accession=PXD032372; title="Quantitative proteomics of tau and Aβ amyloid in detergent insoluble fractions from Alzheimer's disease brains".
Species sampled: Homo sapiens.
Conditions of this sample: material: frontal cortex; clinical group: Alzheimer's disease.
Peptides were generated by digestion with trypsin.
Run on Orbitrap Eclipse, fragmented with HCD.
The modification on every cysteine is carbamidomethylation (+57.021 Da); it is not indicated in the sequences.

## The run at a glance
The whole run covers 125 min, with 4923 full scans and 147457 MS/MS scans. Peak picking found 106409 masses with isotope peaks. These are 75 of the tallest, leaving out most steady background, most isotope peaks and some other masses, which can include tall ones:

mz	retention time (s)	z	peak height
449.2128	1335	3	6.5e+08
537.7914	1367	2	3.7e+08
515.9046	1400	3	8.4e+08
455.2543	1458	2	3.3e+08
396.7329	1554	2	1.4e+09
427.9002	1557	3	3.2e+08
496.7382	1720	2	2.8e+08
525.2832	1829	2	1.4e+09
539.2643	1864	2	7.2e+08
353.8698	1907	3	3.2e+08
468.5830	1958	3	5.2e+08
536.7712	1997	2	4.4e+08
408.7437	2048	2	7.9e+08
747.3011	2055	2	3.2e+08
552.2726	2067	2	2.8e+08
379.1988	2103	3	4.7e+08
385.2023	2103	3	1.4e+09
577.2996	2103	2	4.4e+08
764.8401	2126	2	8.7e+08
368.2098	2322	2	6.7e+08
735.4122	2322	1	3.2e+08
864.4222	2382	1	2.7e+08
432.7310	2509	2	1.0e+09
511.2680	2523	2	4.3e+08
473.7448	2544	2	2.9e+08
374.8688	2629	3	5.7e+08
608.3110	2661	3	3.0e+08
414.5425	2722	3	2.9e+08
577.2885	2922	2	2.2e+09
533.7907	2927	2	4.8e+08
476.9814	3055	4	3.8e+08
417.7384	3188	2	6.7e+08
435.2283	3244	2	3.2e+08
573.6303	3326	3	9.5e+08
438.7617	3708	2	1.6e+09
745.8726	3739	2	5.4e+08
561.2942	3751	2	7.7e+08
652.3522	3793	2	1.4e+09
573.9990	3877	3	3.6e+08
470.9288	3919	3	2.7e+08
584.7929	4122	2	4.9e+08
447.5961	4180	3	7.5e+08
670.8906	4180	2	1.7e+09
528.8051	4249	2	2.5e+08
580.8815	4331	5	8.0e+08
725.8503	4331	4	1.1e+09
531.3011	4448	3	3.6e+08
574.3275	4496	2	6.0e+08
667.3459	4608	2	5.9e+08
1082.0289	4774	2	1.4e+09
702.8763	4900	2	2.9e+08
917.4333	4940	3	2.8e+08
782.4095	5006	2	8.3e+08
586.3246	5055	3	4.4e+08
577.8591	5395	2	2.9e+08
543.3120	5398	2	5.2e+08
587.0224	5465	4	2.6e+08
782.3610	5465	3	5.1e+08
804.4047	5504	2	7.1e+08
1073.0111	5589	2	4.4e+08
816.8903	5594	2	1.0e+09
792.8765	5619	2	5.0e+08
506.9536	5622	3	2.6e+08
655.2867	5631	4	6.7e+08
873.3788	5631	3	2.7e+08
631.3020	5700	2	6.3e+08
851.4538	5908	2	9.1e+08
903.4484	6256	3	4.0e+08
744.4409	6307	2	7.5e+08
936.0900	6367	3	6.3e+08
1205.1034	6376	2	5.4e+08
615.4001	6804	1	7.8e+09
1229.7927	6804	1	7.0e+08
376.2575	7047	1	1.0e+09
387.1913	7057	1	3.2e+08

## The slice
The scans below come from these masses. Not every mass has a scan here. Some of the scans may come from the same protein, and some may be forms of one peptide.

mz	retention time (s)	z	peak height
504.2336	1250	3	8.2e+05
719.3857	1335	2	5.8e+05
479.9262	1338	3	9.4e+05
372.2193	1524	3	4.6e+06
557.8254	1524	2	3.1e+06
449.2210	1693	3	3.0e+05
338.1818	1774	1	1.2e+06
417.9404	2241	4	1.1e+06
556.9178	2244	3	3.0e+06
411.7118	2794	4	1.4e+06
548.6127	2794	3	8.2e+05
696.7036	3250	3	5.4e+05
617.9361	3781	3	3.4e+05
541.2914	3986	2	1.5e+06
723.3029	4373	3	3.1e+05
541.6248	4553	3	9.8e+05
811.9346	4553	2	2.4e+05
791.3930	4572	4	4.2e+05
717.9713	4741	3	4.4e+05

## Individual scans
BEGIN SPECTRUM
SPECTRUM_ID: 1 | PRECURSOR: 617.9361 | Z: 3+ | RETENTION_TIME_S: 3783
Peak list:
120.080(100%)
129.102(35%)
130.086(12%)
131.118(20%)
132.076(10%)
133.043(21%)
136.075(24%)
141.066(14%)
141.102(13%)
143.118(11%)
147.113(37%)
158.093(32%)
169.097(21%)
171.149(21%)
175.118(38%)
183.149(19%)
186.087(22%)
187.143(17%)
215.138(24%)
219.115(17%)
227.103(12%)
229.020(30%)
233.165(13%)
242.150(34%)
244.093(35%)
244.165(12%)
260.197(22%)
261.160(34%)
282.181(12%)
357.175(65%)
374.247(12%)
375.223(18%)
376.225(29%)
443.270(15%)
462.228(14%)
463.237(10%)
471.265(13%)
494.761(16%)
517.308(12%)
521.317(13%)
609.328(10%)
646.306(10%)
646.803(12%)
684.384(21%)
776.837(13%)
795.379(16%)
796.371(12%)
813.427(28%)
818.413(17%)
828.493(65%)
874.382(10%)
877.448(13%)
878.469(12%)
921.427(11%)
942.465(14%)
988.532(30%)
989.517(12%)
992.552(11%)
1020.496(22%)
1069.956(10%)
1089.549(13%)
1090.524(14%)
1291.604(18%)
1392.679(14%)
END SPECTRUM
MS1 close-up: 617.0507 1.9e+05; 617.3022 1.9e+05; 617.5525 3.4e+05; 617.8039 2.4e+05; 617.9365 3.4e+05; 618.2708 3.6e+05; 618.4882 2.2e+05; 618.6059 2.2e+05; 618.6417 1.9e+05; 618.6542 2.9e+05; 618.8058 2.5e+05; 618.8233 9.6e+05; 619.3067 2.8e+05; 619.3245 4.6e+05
Peptide: NANCTSDFEEYFAKR
P(correct): 99%
Protein: Zinc finger E-box-binding homeobox 2 (ZEB2, O60315)
Ions assigned: immonium F at 120.080, immonium C(cam) at 133.043, immonium Y at 136.075, a2 at 158.093, y1 at 175.118, b2 at 186.087, y4++ at 261.160, y3 at 374.247, y4 at 521.317, y10++ at 646.306, y10++ M+1 at 646.803, y5 at 684.384, y12++ at 776.837, y6 at 813.427, y7 at 942.465, y8 at 1089.549, y10 at 1291.604

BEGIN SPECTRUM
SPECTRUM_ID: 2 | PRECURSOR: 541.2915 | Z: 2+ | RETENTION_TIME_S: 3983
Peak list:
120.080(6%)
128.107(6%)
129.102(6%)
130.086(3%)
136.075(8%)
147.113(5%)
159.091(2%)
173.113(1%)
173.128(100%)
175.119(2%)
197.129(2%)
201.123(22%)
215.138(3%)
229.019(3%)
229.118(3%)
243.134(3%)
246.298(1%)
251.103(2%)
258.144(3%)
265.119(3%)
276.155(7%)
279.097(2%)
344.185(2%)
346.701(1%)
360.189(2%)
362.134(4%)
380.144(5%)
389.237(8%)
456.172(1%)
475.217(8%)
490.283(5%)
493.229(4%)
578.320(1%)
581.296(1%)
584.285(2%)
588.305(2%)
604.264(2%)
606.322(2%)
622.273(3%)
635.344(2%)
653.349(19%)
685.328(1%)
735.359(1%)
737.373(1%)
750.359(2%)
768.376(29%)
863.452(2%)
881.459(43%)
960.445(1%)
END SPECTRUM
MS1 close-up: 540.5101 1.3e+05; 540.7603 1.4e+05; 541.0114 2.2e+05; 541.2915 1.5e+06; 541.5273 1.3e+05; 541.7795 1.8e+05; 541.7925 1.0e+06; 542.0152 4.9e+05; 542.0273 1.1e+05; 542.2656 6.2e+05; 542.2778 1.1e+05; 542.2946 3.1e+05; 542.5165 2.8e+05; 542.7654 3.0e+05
Peptide: SIIDYTLEK
P(correct): 99%
Protein: Zinc finger E-box-binding homeobox 2 (ZEB2, O60315)
Ions assigned: y1-H2O at 129.102, y1-NH3 at 130.086, immonium Y at 136.075, y1 at 147.113, a2 at 173.128, TL-H2O internal at 197.129, b2 at 201.123, TL internal at 215.138, ID internal at 229.118, LE internal at 243.134, DY-CO internal at 251.103, y2-H2O at 258.144, YT internal at 265.119, y2 at 276.155, DY internal at 279.097, DYT-H2O internal at 362.134, DYT internal at 380.144, y3 at 389.237, y4 at 490.283, IDYT internal at 493.229, y5-H2O at 635.344, y5 at 653.349, y6-H2O at 750.359, y6 at 768.376, y7-H2O at 863.452, y7 at 881.459

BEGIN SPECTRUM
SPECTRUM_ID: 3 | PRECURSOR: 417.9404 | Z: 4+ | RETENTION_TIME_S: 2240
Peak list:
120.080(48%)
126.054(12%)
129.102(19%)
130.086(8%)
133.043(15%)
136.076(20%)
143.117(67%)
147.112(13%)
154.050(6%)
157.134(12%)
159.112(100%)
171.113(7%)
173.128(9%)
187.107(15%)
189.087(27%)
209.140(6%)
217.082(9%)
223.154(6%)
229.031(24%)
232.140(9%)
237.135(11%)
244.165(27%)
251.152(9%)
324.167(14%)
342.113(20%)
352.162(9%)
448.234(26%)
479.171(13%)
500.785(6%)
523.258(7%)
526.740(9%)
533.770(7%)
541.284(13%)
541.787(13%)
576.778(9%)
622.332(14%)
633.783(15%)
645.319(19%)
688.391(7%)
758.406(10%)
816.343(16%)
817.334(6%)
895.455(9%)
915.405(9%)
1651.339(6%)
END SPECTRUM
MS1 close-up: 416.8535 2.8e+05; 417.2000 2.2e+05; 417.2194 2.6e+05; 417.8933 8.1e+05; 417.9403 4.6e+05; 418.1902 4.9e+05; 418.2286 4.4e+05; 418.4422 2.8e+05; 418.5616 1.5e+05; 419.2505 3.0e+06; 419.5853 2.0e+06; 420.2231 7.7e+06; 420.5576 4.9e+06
Peptide: SVSEDVHVHSLHCY
P(correct): 99%
Protein: Acyl-coenzyme A thioesterase 8 (ACOT8, O14734)
Ions assigned: immonium C(cam) at 133.043, immonium Y at 136.076, a2 at 159.112, b2 at 187.107, VHS internal at 324.167, y2 at 342.113, DVH internal at 352.162, y3 at 479.171, y8++ at 526.740, y10++ at 633.783, y6 at 816.343, y7 at 915.405

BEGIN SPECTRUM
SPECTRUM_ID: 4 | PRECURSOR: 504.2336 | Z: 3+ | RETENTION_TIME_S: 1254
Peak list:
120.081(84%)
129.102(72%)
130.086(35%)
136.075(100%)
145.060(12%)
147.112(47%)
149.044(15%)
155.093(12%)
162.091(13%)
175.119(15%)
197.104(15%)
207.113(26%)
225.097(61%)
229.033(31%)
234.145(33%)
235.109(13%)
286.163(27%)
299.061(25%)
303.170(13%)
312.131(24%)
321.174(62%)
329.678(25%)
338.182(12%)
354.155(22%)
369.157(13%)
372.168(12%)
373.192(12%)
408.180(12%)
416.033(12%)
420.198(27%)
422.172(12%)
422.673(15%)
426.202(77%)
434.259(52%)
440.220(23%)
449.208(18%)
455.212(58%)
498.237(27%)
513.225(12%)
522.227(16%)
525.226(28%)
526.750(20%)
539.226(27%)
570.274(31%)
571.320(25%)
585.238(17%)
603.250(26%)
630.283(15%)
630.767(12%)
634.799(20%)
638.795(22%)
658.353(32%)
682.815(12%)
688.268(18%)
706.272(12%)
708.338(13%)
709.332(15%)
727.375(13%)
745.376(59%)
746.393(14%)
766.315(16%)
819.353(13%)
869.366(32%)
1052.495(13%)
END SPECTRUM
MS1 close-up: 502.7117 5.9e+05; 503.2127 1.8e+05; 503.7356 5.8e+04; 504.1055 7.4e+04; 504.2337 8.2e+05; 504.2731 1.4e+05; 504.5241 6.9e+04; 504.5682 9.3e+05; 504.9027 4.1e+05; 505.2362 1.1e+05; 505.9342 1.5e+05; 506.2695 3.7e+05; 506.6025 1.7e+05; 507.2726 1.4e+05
Peptide: FSHSGSYSSHISSK
P(correct): 99%
Protein: Zinc finger E-box-binding homeobox 2 (ZEB2, O60315) (or a close relative)
Ions assigned: immonium F at 120.081, y1-H2O at 129.102, y1-NH3 at 130.086, immonium Y at 136.075, SG internal at 145.060, y1 at 147.112, SH-CO internal at 197.104, a2 at 207.113, SH internal at 225.097, y2 at 234.145, b2 at 235.109, y5++ at 286.163, y3-H2O at 303.170, SHS internal at 312.131, y3 at 321.174, y6++ at 329.678, SHI internal at 338.182, b3-H2O at 354.155, b3 at 372.168, y7++ at 373.192, y12+++ at 426.202, y4 at 434.259, y13+++ at 455.212, y9++ at 498.237, y10++ at 526.750, b10++ at 539.226, y11++ at 570.274, y5 at 571.320, b6-H2O at 585.238, b6 at 603.250, b12-H2O++ at 630.283, y12++ at 638.795, y6 at 658.353, y7-H2O at 727.375, y7 at 745.376, b7 at 766.315, y10 at 1052.495

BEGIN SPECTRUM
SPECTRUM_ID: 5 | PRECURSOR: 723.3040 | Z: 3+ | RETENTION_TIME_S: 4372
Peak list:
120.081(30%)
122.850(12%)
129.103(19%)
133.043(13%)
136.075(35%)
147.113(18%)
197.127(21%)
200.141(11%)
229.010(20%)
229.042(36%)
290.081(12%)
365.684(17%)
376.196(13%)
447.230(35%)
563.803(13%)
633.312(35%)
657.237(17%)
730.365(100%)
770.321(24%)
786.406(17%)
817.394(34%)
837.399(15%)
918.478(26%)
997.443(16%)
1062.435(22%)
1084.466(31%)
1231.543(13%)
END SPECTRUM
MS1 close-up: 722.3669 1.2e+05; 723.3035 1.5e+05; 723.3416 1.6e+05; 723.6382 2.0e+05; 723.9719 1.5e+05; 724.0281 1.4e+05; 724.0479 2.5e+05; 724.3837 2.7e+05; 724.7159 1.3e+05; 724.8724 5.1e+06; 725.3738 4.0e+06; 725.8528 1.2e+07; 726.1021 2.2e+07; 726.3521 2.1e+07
Peptide: ADHWM(ox)LYECESPWAGGSR
P(correct): 90%
Protein: Acyl-coenzyme A thioesterase 8 (ACOT8, O14734)
Ions assigned: immonium C(cam) at 133.043, immonium Y at 136.075, EC internal at 290.081, y7++ at 365.684, y4 at 376.196, y5 at 447.230, y6 at 633.312, b5 at 657.237, y7 at 730.365, b6 at 770.321, y8 at 817.394, b8 at 1062.435

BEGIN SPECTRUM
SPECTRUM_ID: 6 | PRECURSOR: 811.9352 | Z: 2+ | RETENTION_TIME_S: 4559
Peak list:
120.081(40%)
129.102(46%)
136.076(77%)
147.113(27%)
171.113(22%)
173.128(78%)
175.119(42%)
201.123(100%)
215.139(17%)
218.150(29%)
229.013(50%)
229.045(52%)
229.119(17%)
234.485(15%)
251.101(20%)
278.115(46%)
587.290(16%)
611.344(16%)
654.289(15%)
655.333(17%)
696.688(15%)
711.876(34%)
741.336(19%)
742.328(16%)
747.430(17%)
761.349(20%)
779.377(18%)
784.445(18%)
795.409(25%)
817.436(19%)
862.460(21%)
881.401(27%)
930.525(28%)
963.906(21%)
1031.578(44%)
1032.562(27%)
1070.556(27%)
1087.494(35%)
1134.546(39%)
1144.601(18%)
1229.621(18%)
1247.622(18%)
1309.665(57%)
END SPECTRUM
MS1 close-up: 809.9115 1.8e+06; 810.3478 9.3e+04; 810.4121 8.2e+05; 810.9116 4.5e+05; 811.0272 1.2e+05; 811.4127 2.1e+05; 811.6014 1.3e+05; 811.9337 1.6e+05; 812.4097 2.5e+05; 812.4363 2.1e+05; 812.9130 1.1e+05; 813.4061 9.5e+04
Against scan 2, the neutral mass is about 541.29 Da heavier. Shared peaks include that scan's b2 and y1. Moved by the same mass: that scan's y2 to 817.436 (y7 here), y3 to 930.525 (y8 here), y4 to 1031.578 (y9 here), y6 to 1309.665 (y11 here).
Peptide: SIIDYTLEKVNEAK
P(correct): 99%
Protein: Zinc finger E-box-binding homeobox 2 (ZEB2, O60315)
Ions assigned: y1-H2O at 129.102, immonium Y at 136.076, y1 at 147.113, a2 at 173.128, b2 at 201.123, y2 at 218.150, y11++ at 655.333, y12++ at 711.876, y7 at 817.436, y8 at 930.525, y9 at 1031.578, y11 at 1309.665

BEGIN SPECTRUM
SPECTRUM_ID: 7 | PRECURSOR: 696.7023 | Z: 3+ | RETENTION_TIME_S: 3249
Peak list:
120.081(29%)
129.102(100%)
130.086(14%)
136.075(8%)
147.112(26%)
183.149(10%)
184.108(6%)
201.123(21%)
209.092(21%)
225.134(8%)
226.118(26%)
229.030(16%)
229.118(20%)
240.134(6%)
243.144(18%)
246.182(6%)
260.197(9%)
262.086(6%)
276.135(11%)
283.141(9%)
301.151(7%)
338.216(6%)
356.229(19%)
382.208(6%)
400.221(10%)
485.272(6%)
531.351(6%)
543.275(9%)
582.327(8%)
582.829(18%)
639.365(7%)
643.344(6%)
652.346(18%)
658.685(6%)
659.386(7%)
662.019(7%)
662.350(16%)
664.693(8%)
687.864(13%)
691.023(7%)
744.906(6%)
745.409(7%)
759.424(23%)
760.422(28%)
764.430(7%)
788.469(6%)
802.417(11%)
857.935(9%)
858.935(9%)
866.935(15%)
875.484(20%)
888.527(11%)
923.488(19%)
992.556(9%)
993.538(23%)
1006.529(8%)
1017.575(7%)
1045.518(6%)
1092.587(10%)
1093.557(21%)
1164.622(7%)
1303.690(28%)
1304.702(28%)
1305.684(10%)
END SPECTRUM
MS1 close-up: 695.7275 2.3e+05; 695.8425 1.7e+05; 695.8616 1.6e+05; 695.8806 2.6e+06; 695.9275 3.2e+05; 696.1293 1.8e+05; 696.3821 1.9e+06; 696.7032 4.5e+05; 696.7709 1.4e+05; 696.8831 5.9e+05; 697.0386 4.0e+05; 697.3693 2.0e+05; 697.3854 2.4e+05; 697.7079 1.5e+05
Peptide: NKLEN(deam)GKPLSMSEQTGLLK
P(correct): 98%
Protein: Zinc finger E-box-binding homeobox 2 (ZEB2, O60315)
Ions assigned: y1-H2O at 129.102, y1-NH3 at 130.086, y1 at 147.112, b2-H2O at 225.134, b2-NH3 at 226.118, b2 at 243.144, y2 at 260.197, N(deam)GK internal at 301.151, b3-H2O at 338.216, b3 at 356.229, QTGL internal at 400.221, b4 at 485.272, y5 at 531.351, y12-H2O++ at 643.344, y12++ at 652.346, parent-NH3+++ at 691.023, y14++ at 744.906, y14++ M+1 at 745.409, y15++ at 802.417, y16-H2O++ at 857.935, y16++ at 866.935, y8 at 875.484, y17++ at 923.488, y9 at 1006.529, y10 at 1093.557, y12 at 1303.690, y12 M+1 at 1304.702

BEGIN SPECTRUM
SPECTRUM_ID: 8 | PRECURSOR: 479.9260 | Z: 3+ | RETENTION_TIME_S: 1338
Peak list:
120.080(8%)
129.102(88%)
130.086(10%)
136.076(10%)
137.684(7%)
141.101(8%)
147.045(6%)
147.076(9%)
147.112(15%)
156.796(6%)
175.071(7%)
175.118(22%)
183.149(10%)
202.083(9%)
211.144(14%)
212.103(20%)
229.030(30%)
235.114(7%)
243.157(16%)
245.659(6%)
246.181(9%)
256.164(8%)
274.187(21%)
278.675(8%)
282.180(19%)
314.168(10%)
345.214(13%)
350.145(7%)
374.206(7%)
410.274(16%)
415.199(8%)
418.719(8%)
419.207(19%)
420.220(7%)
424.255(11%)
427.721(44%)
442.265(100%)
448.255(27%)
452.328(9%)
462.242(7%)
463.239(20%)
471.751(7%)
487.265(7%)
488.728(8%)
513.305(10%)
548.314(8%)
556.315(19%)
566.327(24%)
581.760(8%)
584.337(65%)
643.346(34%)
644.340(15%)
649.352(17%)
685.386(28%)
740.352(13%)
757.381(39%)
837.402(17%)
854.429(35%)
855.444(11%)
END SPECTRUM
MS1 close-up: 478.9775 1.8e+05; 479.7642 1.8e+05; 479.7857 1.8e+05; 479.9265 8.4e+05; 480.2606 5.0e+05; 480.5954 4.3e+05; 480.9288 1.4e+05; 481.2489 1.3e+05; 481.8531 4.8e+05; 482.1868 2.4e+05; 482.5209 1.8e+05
Peptide: SSKPLAPNSNPPTK
P(correct): 99%
Protein: Zinc finger E-box-binding homeobox 2 (ZEB2, O60315)
Ions assigned: y1-H2O at 129.102, y1-NH3 at 130.086, a2 at 147.076, y1 at 147.112, b2 at 175.071, PL-CO internal at 183.149, NS internal at 202.083, PL internal at 211.144, PN internal at 212.103, PLA internal at 282.180, y3 at 345.214, KPLA internal at 410.274, y8-H2O++ at 418.719, y8-NH3++ at 419.207, y4-H2O at 424.255, y8++ at 427.721, y4 at 442.265, y9++ at 463.239, b5 at 513.305, y5 at 556.315, b6-H2O at 566.327, b6 at 584.337, y6 at 643.346, y7-NH3 at 740.352, y7 at 757.381, y8-NH3 at 837.402, y8 at 854.429

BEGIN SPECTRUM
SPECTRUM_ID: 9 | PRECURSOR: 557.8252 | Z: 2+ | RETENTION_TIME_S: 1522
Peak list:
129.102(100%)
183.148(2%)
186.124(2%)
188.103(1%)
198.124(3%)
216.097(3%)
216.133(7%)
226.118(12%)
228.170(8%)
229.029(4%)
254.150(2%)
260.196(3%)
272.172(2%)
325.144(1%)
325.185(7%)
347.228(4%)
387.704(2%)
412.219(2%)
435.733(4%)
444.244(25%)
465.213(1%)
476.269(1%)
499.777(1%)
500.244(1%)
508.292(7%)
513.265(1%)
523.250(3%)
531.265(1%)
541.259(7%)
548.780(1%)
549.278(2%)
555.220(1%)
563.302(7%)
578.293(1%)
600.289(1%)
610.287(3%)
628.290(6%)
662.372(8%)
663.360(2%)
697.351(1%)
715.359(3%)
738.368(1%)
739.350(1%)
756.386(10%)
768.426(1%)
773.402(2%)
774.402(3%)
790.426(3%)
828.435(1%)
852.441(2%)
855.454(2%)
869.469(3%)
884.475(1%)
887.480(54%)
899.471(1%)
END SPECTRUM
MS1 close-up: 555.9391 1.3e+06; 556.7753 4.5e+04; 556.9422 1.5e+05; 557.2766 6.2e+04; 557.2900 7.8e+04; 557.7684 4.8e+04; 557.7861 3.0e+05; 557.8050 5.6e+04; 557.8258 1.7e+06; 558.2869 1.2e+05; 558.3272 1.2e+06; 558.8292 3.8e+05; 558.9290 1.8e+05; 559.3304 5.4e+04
Peptide: VKPQVSESKL
P(correct): 99%
Protein: Acyl-coenzyme A thioesterase 8 (ACOT8, O14734)
Ions assigned: b2 at 228.170, y2 at 260.196, PQV internal at 325.185, y3 at 347.228, PQVS internal at 412.219, y8-NH3++ at 435.733, y8++ at 444.244, y4 at 476.269, y9-NH3++ at 499.777, y9++ at 508.292, PQVSE internal at 541.259, y5 at 563.302, PQVSES internal at 628.290, y6 at 662.372, b7 at 768.426, y7-NH3 at 773.402, y7 at 790.426, b8 at 855.454, y8-H2O at 869.469, y8 at 887.480

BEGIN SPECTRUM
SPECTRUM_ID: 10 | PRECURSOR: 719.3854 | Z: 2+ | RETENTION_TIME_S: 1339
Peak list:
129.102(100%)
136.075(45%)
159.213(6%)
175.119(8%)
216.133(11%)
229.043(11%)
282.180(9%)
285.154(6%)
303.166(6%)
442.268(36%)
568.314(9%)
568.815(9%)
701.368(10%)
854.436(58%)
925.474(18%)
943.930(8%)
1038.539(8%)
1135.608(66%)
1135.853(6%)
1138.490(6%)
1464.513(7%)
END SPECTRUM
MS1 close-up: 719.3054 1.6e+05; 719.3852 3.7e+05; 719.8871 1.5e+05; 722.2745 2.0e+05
Peptide: SSKPLAPNSNPPTK
P(correct): 90%
Protein: Zinc finger E-box-binding homeobox 2 (ZEB2, O60315)
Ions assigned: y1-H2O at 129.102, SK internal at 216.133, PLA internal at 282.180, b3-H2O at 285.154, b3 at 303.166, y4 at 442.268, y11++ at 568.314, y11++ M+1 at 568.815, y8 at 854.436, y9 at 925.474, y11 at 1135.608

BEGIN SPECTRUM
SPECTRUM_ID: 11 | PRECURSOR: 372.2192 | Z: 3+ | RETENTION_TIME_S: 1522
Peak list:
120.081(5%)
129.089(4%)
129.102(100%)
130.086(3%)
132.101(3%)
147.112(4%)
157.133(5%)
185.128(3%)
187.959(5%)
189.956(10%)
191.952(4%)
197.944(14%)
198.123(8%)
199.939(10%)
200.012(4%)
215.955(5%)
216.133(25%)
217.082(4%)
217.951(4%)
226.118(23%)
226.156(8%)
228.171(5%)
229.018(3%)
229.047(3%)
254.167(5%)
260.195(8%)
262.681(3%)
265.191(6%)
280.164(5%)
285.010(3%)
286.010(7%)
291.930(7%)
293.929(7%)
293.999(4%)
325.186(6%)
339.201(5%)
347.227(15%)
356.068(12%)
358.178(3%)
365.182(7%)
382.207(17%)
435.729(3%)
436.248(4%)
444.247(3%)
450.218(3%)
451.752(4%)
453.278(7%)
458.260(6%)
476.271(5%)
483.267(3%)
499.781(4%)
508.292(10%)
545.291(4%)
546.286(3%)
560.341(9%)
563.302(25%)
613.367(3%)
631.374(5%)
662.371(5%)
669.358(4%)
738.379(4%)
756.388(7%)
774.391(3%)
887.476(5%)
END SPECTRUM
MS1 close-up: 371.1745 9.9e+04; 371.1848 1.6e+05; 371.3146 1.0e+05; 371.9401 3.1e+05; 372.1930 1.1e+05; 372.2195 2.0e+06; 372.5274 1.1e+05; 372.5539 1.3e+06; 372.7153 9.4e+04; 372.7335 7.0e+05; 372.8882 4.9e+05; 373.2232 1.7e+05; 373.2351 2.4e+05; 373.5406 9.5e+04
Same neutral mass as scan 9, in a different charge state and at about the same time. The peaks in common include that scan's y2, y3, y4, y5, y6, y8, y8++ and y9++.
Peptide: VKPQVSESKL
P(correct): 99%
Protein: Acyl-coenzyme A thioesterase 8 (ACOT8, O14734)
Ions assigned: y1 at 132.101, b2 at 228.171, y2 at 260.195, PQV internal at 325.186, y3 at 347.227, y8-NH3++ at 435.729, b4-NH3 at 436.248, y8++ at 444.247, b4 at 453.278, y4-H2O at 458.260, y4 at 476.271, b9-H2O++ at 483.267, y9-NH3++ at 499.781, y9++ at 508.292, y5-H2O at 545.291, y5-NH3 at 546.286, y5 at 563.302, y6 at 662.371, y8 at 887.476

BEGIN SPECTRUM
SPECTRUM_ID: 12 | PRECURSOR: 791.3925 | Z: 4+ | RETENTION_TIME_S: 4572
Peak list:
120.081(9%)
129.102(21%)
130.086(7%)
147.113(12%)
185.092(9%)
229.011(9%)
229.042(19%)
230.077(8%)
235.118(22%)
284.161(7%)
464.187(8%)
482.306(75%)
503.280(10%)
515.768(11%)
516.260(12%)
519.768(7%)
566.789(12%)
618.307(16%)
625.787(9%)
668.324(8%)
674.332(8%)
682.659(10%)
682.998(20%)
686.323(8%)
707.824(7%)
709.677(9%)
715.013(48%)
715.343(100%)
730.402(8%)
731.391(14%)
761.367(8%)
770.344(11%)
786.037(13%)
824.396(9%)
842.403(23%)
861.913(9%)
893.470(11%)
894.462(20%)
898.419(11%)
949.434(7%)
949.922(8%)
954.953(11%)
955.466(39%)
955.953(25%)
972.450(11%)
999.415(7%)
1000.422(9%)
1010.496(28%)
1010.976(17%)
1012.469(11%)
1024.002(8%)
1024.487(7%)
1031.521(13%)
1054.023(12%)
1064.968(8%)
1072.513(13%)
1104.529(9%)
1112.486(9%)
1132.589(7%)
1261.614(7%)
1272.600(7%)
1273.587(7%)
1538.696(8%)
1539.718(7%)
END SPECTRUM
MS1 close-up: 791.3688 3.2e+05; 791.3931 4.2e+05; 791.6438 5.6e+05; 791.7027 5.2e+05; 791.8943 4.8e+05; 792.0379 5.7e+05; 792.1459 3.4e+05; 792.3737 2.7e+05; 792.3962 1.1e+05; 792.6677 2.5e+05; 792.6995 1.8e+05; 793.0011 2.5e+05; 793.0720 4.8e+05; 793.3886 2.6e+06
Peptide: SPVKPMDSITSPSIAELHNSVTNCDPPLR
P(correct): 90%
Protein: Zinc finger E-box-binding homeobox 2 (ZEB2, O60315)
Ions assigned: b2 at 185.092, b3 at 284.161, y4 at 482.306, b10-H2O++ at 519.768, b8-H2O at 824.396, b8 at 842.403, y15++ at 861.913, y8 at 972.450, y18++ at 1010.496, y19++ at 1054.023, y20++ at 1104.529, y11 at 1272.600
Likely also present: NDPHLCDFIETHYLNEQVK (3+, m/z 791.37): y1 at 147.113, b2 at 230.077, b4 at 464.187, y4 at 503.280, y7 at 893.470, b9 at 1112.486

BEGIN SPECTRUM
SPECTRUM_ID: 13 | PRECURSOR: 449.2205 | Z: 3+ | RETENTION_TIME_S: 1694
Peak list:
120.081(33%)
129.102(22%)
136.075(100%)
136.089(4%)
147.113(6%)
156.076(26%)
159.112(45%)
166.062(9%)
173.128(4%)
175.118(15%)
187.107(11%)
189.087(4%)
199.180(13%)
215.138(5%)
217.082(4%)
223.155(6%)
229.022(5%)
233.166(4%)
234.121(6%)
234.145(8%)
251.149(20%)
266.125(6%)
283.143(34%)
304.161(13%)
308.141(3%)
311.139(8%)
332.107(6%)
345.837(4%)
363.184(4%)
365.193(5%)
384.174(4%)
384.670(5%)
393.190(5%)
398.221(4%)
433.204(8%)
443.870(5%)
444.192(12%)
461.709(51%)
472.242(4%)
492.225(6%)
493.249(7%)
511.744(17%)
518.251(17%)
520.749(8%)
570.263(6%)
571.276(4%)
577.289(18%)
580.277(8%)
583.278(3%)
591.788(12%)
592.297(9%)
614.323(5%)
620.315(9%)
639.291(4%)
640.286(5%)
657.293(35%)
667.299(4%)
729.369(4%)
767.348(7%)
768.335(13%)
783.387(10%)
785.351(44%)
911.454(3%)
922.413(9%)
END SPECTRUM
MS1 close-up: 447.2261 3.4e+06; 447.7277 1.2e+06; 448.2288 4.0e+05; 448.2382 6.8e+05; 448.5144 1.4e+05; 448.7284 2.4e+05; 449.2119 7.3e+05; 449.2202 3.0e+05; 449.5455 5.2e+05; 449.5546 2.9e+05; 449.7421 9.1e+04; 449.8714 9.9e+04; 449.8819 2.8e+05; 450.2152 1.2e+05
Compared with scan 3, this peptide measures about 323.09 Da lighter. Recurring here: that scan's b2. Moved by the same mass, divided by the ion's charge: that scan's y3 to 156.076 (y1 here), y6 to 493.249 (y4 here), y8++ to 365.193 (y6++ here), y10++ to 472.242 (y8++ here).
Peptide: SVSEDVHVHSLH
P(correct): 50%
Protein: Acyl-coenzyme A thioesterase 8 (ACOT8, O14734), if the peptide is right
Ions assigned: y1 at 156.076, a2 at 159.112, b2 at 187.107, y2-H2O at 251.149, y6++ at 365.193, y8++ at 472.242, y4 at 493.249, y10-H2O++ at 571.276, y10++ at 580.277, y6 at 729.369

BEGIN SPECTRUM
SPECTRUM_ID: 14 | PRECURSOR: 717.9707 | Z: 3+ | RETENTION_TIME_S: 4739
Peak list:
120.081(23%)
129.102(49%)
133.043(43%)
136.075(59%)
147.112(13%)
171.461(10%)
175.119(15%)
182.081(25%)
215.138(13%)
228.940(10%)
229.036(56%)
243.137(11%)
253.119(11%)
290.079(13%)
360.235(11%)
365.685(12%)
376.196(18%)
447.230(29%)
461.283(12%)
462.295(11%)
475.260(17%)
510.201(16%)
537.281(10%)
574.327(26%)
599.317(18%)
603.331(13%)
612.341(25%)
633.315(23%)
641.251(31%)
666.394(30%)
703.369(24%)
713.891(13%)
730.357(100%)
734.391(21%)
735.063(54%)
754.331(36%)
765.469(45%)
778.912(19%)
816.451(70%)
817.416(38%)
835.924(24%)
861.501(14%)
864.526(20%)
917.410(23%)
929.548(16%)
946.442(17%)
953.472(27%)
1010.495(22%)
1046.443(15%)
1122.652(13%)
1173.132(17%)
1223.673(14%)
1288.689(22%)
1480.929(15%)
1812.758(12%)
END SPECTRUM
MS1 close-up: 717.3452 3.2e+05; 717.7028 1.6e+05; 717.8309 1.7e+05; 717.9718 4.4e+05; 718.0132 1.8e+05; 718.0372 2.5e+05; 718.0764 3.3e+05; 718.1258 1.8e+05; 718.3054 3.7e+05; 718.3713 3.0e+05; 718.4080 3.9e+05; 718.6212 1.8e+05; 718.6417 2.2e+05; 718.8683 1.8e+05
Compared with scan 5, the neutral mass is about 16.00 Da lighter. Shared peaks include scan 5's y4, y5, y6, y7 and y7++. Shifted by that mass: scan 5's b5 to 641.251, b6 to 754.331, b8 to 1046.443.
Peptide: ADHWMLYECESPWAGGSR
P(correct): 99%
Protein: Acyl-coenzyme A thioesterase 8 (ACOT8, O14734)
Ions assigned: immonium C(cam) at 133.043, immonium Y at 136.075, y1 at 175.119, y7++ at 365.685, y4 at 376.196, y5 at 447.230, b4 at 510.201, y6 at 633.315, b5 at 641.251, y7 at 730.357, b6 at 754.331, b7 at 917.410, y9 at 946.442, b8 at 1046.443

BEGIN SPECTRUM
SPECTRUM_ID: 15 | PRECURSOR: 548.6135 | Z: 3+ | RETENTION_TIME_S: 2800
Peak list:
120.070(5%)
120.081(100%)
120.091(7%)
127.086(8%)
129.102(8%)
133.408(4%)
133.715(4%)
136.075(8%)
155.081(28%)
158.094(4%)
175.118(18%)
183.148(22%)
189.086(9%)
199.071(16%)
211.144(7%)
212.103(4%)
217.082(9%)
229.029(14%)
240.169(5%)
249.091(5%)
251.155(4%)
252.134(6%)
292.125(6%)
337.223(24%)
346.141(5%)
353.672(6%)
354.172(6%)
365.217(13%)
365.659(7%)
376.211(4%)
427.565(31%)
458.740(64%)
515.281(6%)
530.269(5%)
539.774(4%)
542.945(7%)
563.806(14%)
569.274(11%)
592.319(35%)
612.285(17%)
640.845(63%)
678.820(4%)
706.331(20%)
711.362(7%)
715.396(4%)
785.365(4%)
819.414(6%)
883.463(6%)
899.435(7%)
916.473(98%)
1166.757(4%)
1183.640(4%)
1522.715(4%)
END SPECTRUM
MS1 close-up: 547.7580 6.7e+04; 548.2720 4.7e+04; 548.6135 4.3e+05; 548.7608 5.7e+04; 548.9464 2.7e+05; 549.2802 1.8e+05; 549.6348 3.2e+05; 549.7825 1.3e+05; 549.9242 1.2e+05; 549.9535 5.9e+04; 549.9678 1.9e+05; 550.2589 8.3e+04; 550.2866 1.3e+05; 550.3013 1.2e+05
Peptide: ESFPGPIPLHQHER
P(correct): 99%
Protein: Zinc finger E-box-binding homeobox 2 (ZEB2, O60315)
Ions assigned: immonium F at 120.081, PG-CO internal at 127.086, PG internal at 155.081, y1-NH3 at 158.094, y1 at 175.118, PI-CO internal at 183.148, a2 at 189.086, b2-H2O at 199.071, PI internal at 211.144, b2 at 217.082, PGP internal at 252.134, b3-H2O at 346.141, y5++ at 353.672, PGPI internal at 365.217, y11+++ at 427.565, y7++ at 458.740, y8++ at 515.281, y9++ at 563.806, y4 at 569.274, y10++ at 592.319, y11++ at 640.845, y5 at 706.331, y6 at 819.414, y7-NH3 at 899.435, y7 at 916.473, y10 at 1183.640

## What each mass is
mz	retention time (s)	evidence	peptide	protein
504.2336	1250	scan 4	FSHSGSYSSHISSK	ZEB2 (or a close relative)
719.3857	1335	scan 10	SSKPLAPNSNPPTK	ZEB2
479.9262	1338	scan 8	SSKPLAPNSNPPTK	ZEB2
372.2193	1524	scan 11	VKPQVSESKL	ACOT8
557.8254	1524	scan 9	VKPQVSESKL	ACOT8
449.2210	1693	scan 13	SVSEDVHVHSLH (uncertain)	ACOT8, if the peptide is right
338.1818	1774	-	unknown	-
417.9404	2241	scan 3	SVSEDVHVHSLHCY	ACOT8
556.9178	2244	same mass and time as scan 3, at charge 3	SVSEDVHVHSLHCY	ACOT8
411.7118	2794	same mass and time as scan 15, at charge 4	ESFPGPIPLHQHER	ZEB2
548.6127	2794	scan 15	ESFPGPIPLHQHER	ZEB2
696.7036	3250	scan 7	NKLEN(deam)GKPLSMSEQTGLLK	ZEB2
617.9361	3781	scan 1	NANCTSDFEEYFAKR	ZEB2
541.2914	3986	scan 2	SIIDYTLEK	ZEB2
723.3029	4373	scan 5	ADHWM(ox)LYECESPWAGGSR	ACOT8
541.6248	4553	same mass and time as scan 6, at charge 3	SIIDYTLEKVNEAK	ZEB2
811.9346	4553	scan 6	SIIDYTLEKVNEAK	ZEB2
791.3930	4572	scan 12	SPVKPMDSITSPSIAELHNSVTNCDPPLR	ZEB2
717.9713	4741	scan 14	ADHWMLYECESPWAGGSR	ACOT8

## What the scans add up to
- Scans 1, 2, 4, 6, 7, 8, 10, 12 and 15: 8 peptides of Zinc finger E-box-binding homeobox 2 (ZEB2, O60315). These scans cover residues 137-151, 319-332, 371-389, 524-537, 588-601, 711-724 and 731-759 of its 1214 residues. 1 of the peptides could also come from a close relative.
- Scans 3, 5, 9, 11 and 14: 3 peptides of Acyl-coenzyme A thioesterase 8 (ACOT8, O14734). These scans cover residues 70-83, 267-284 and 310-319 of its 319 residues. Scan 13 may belong here too.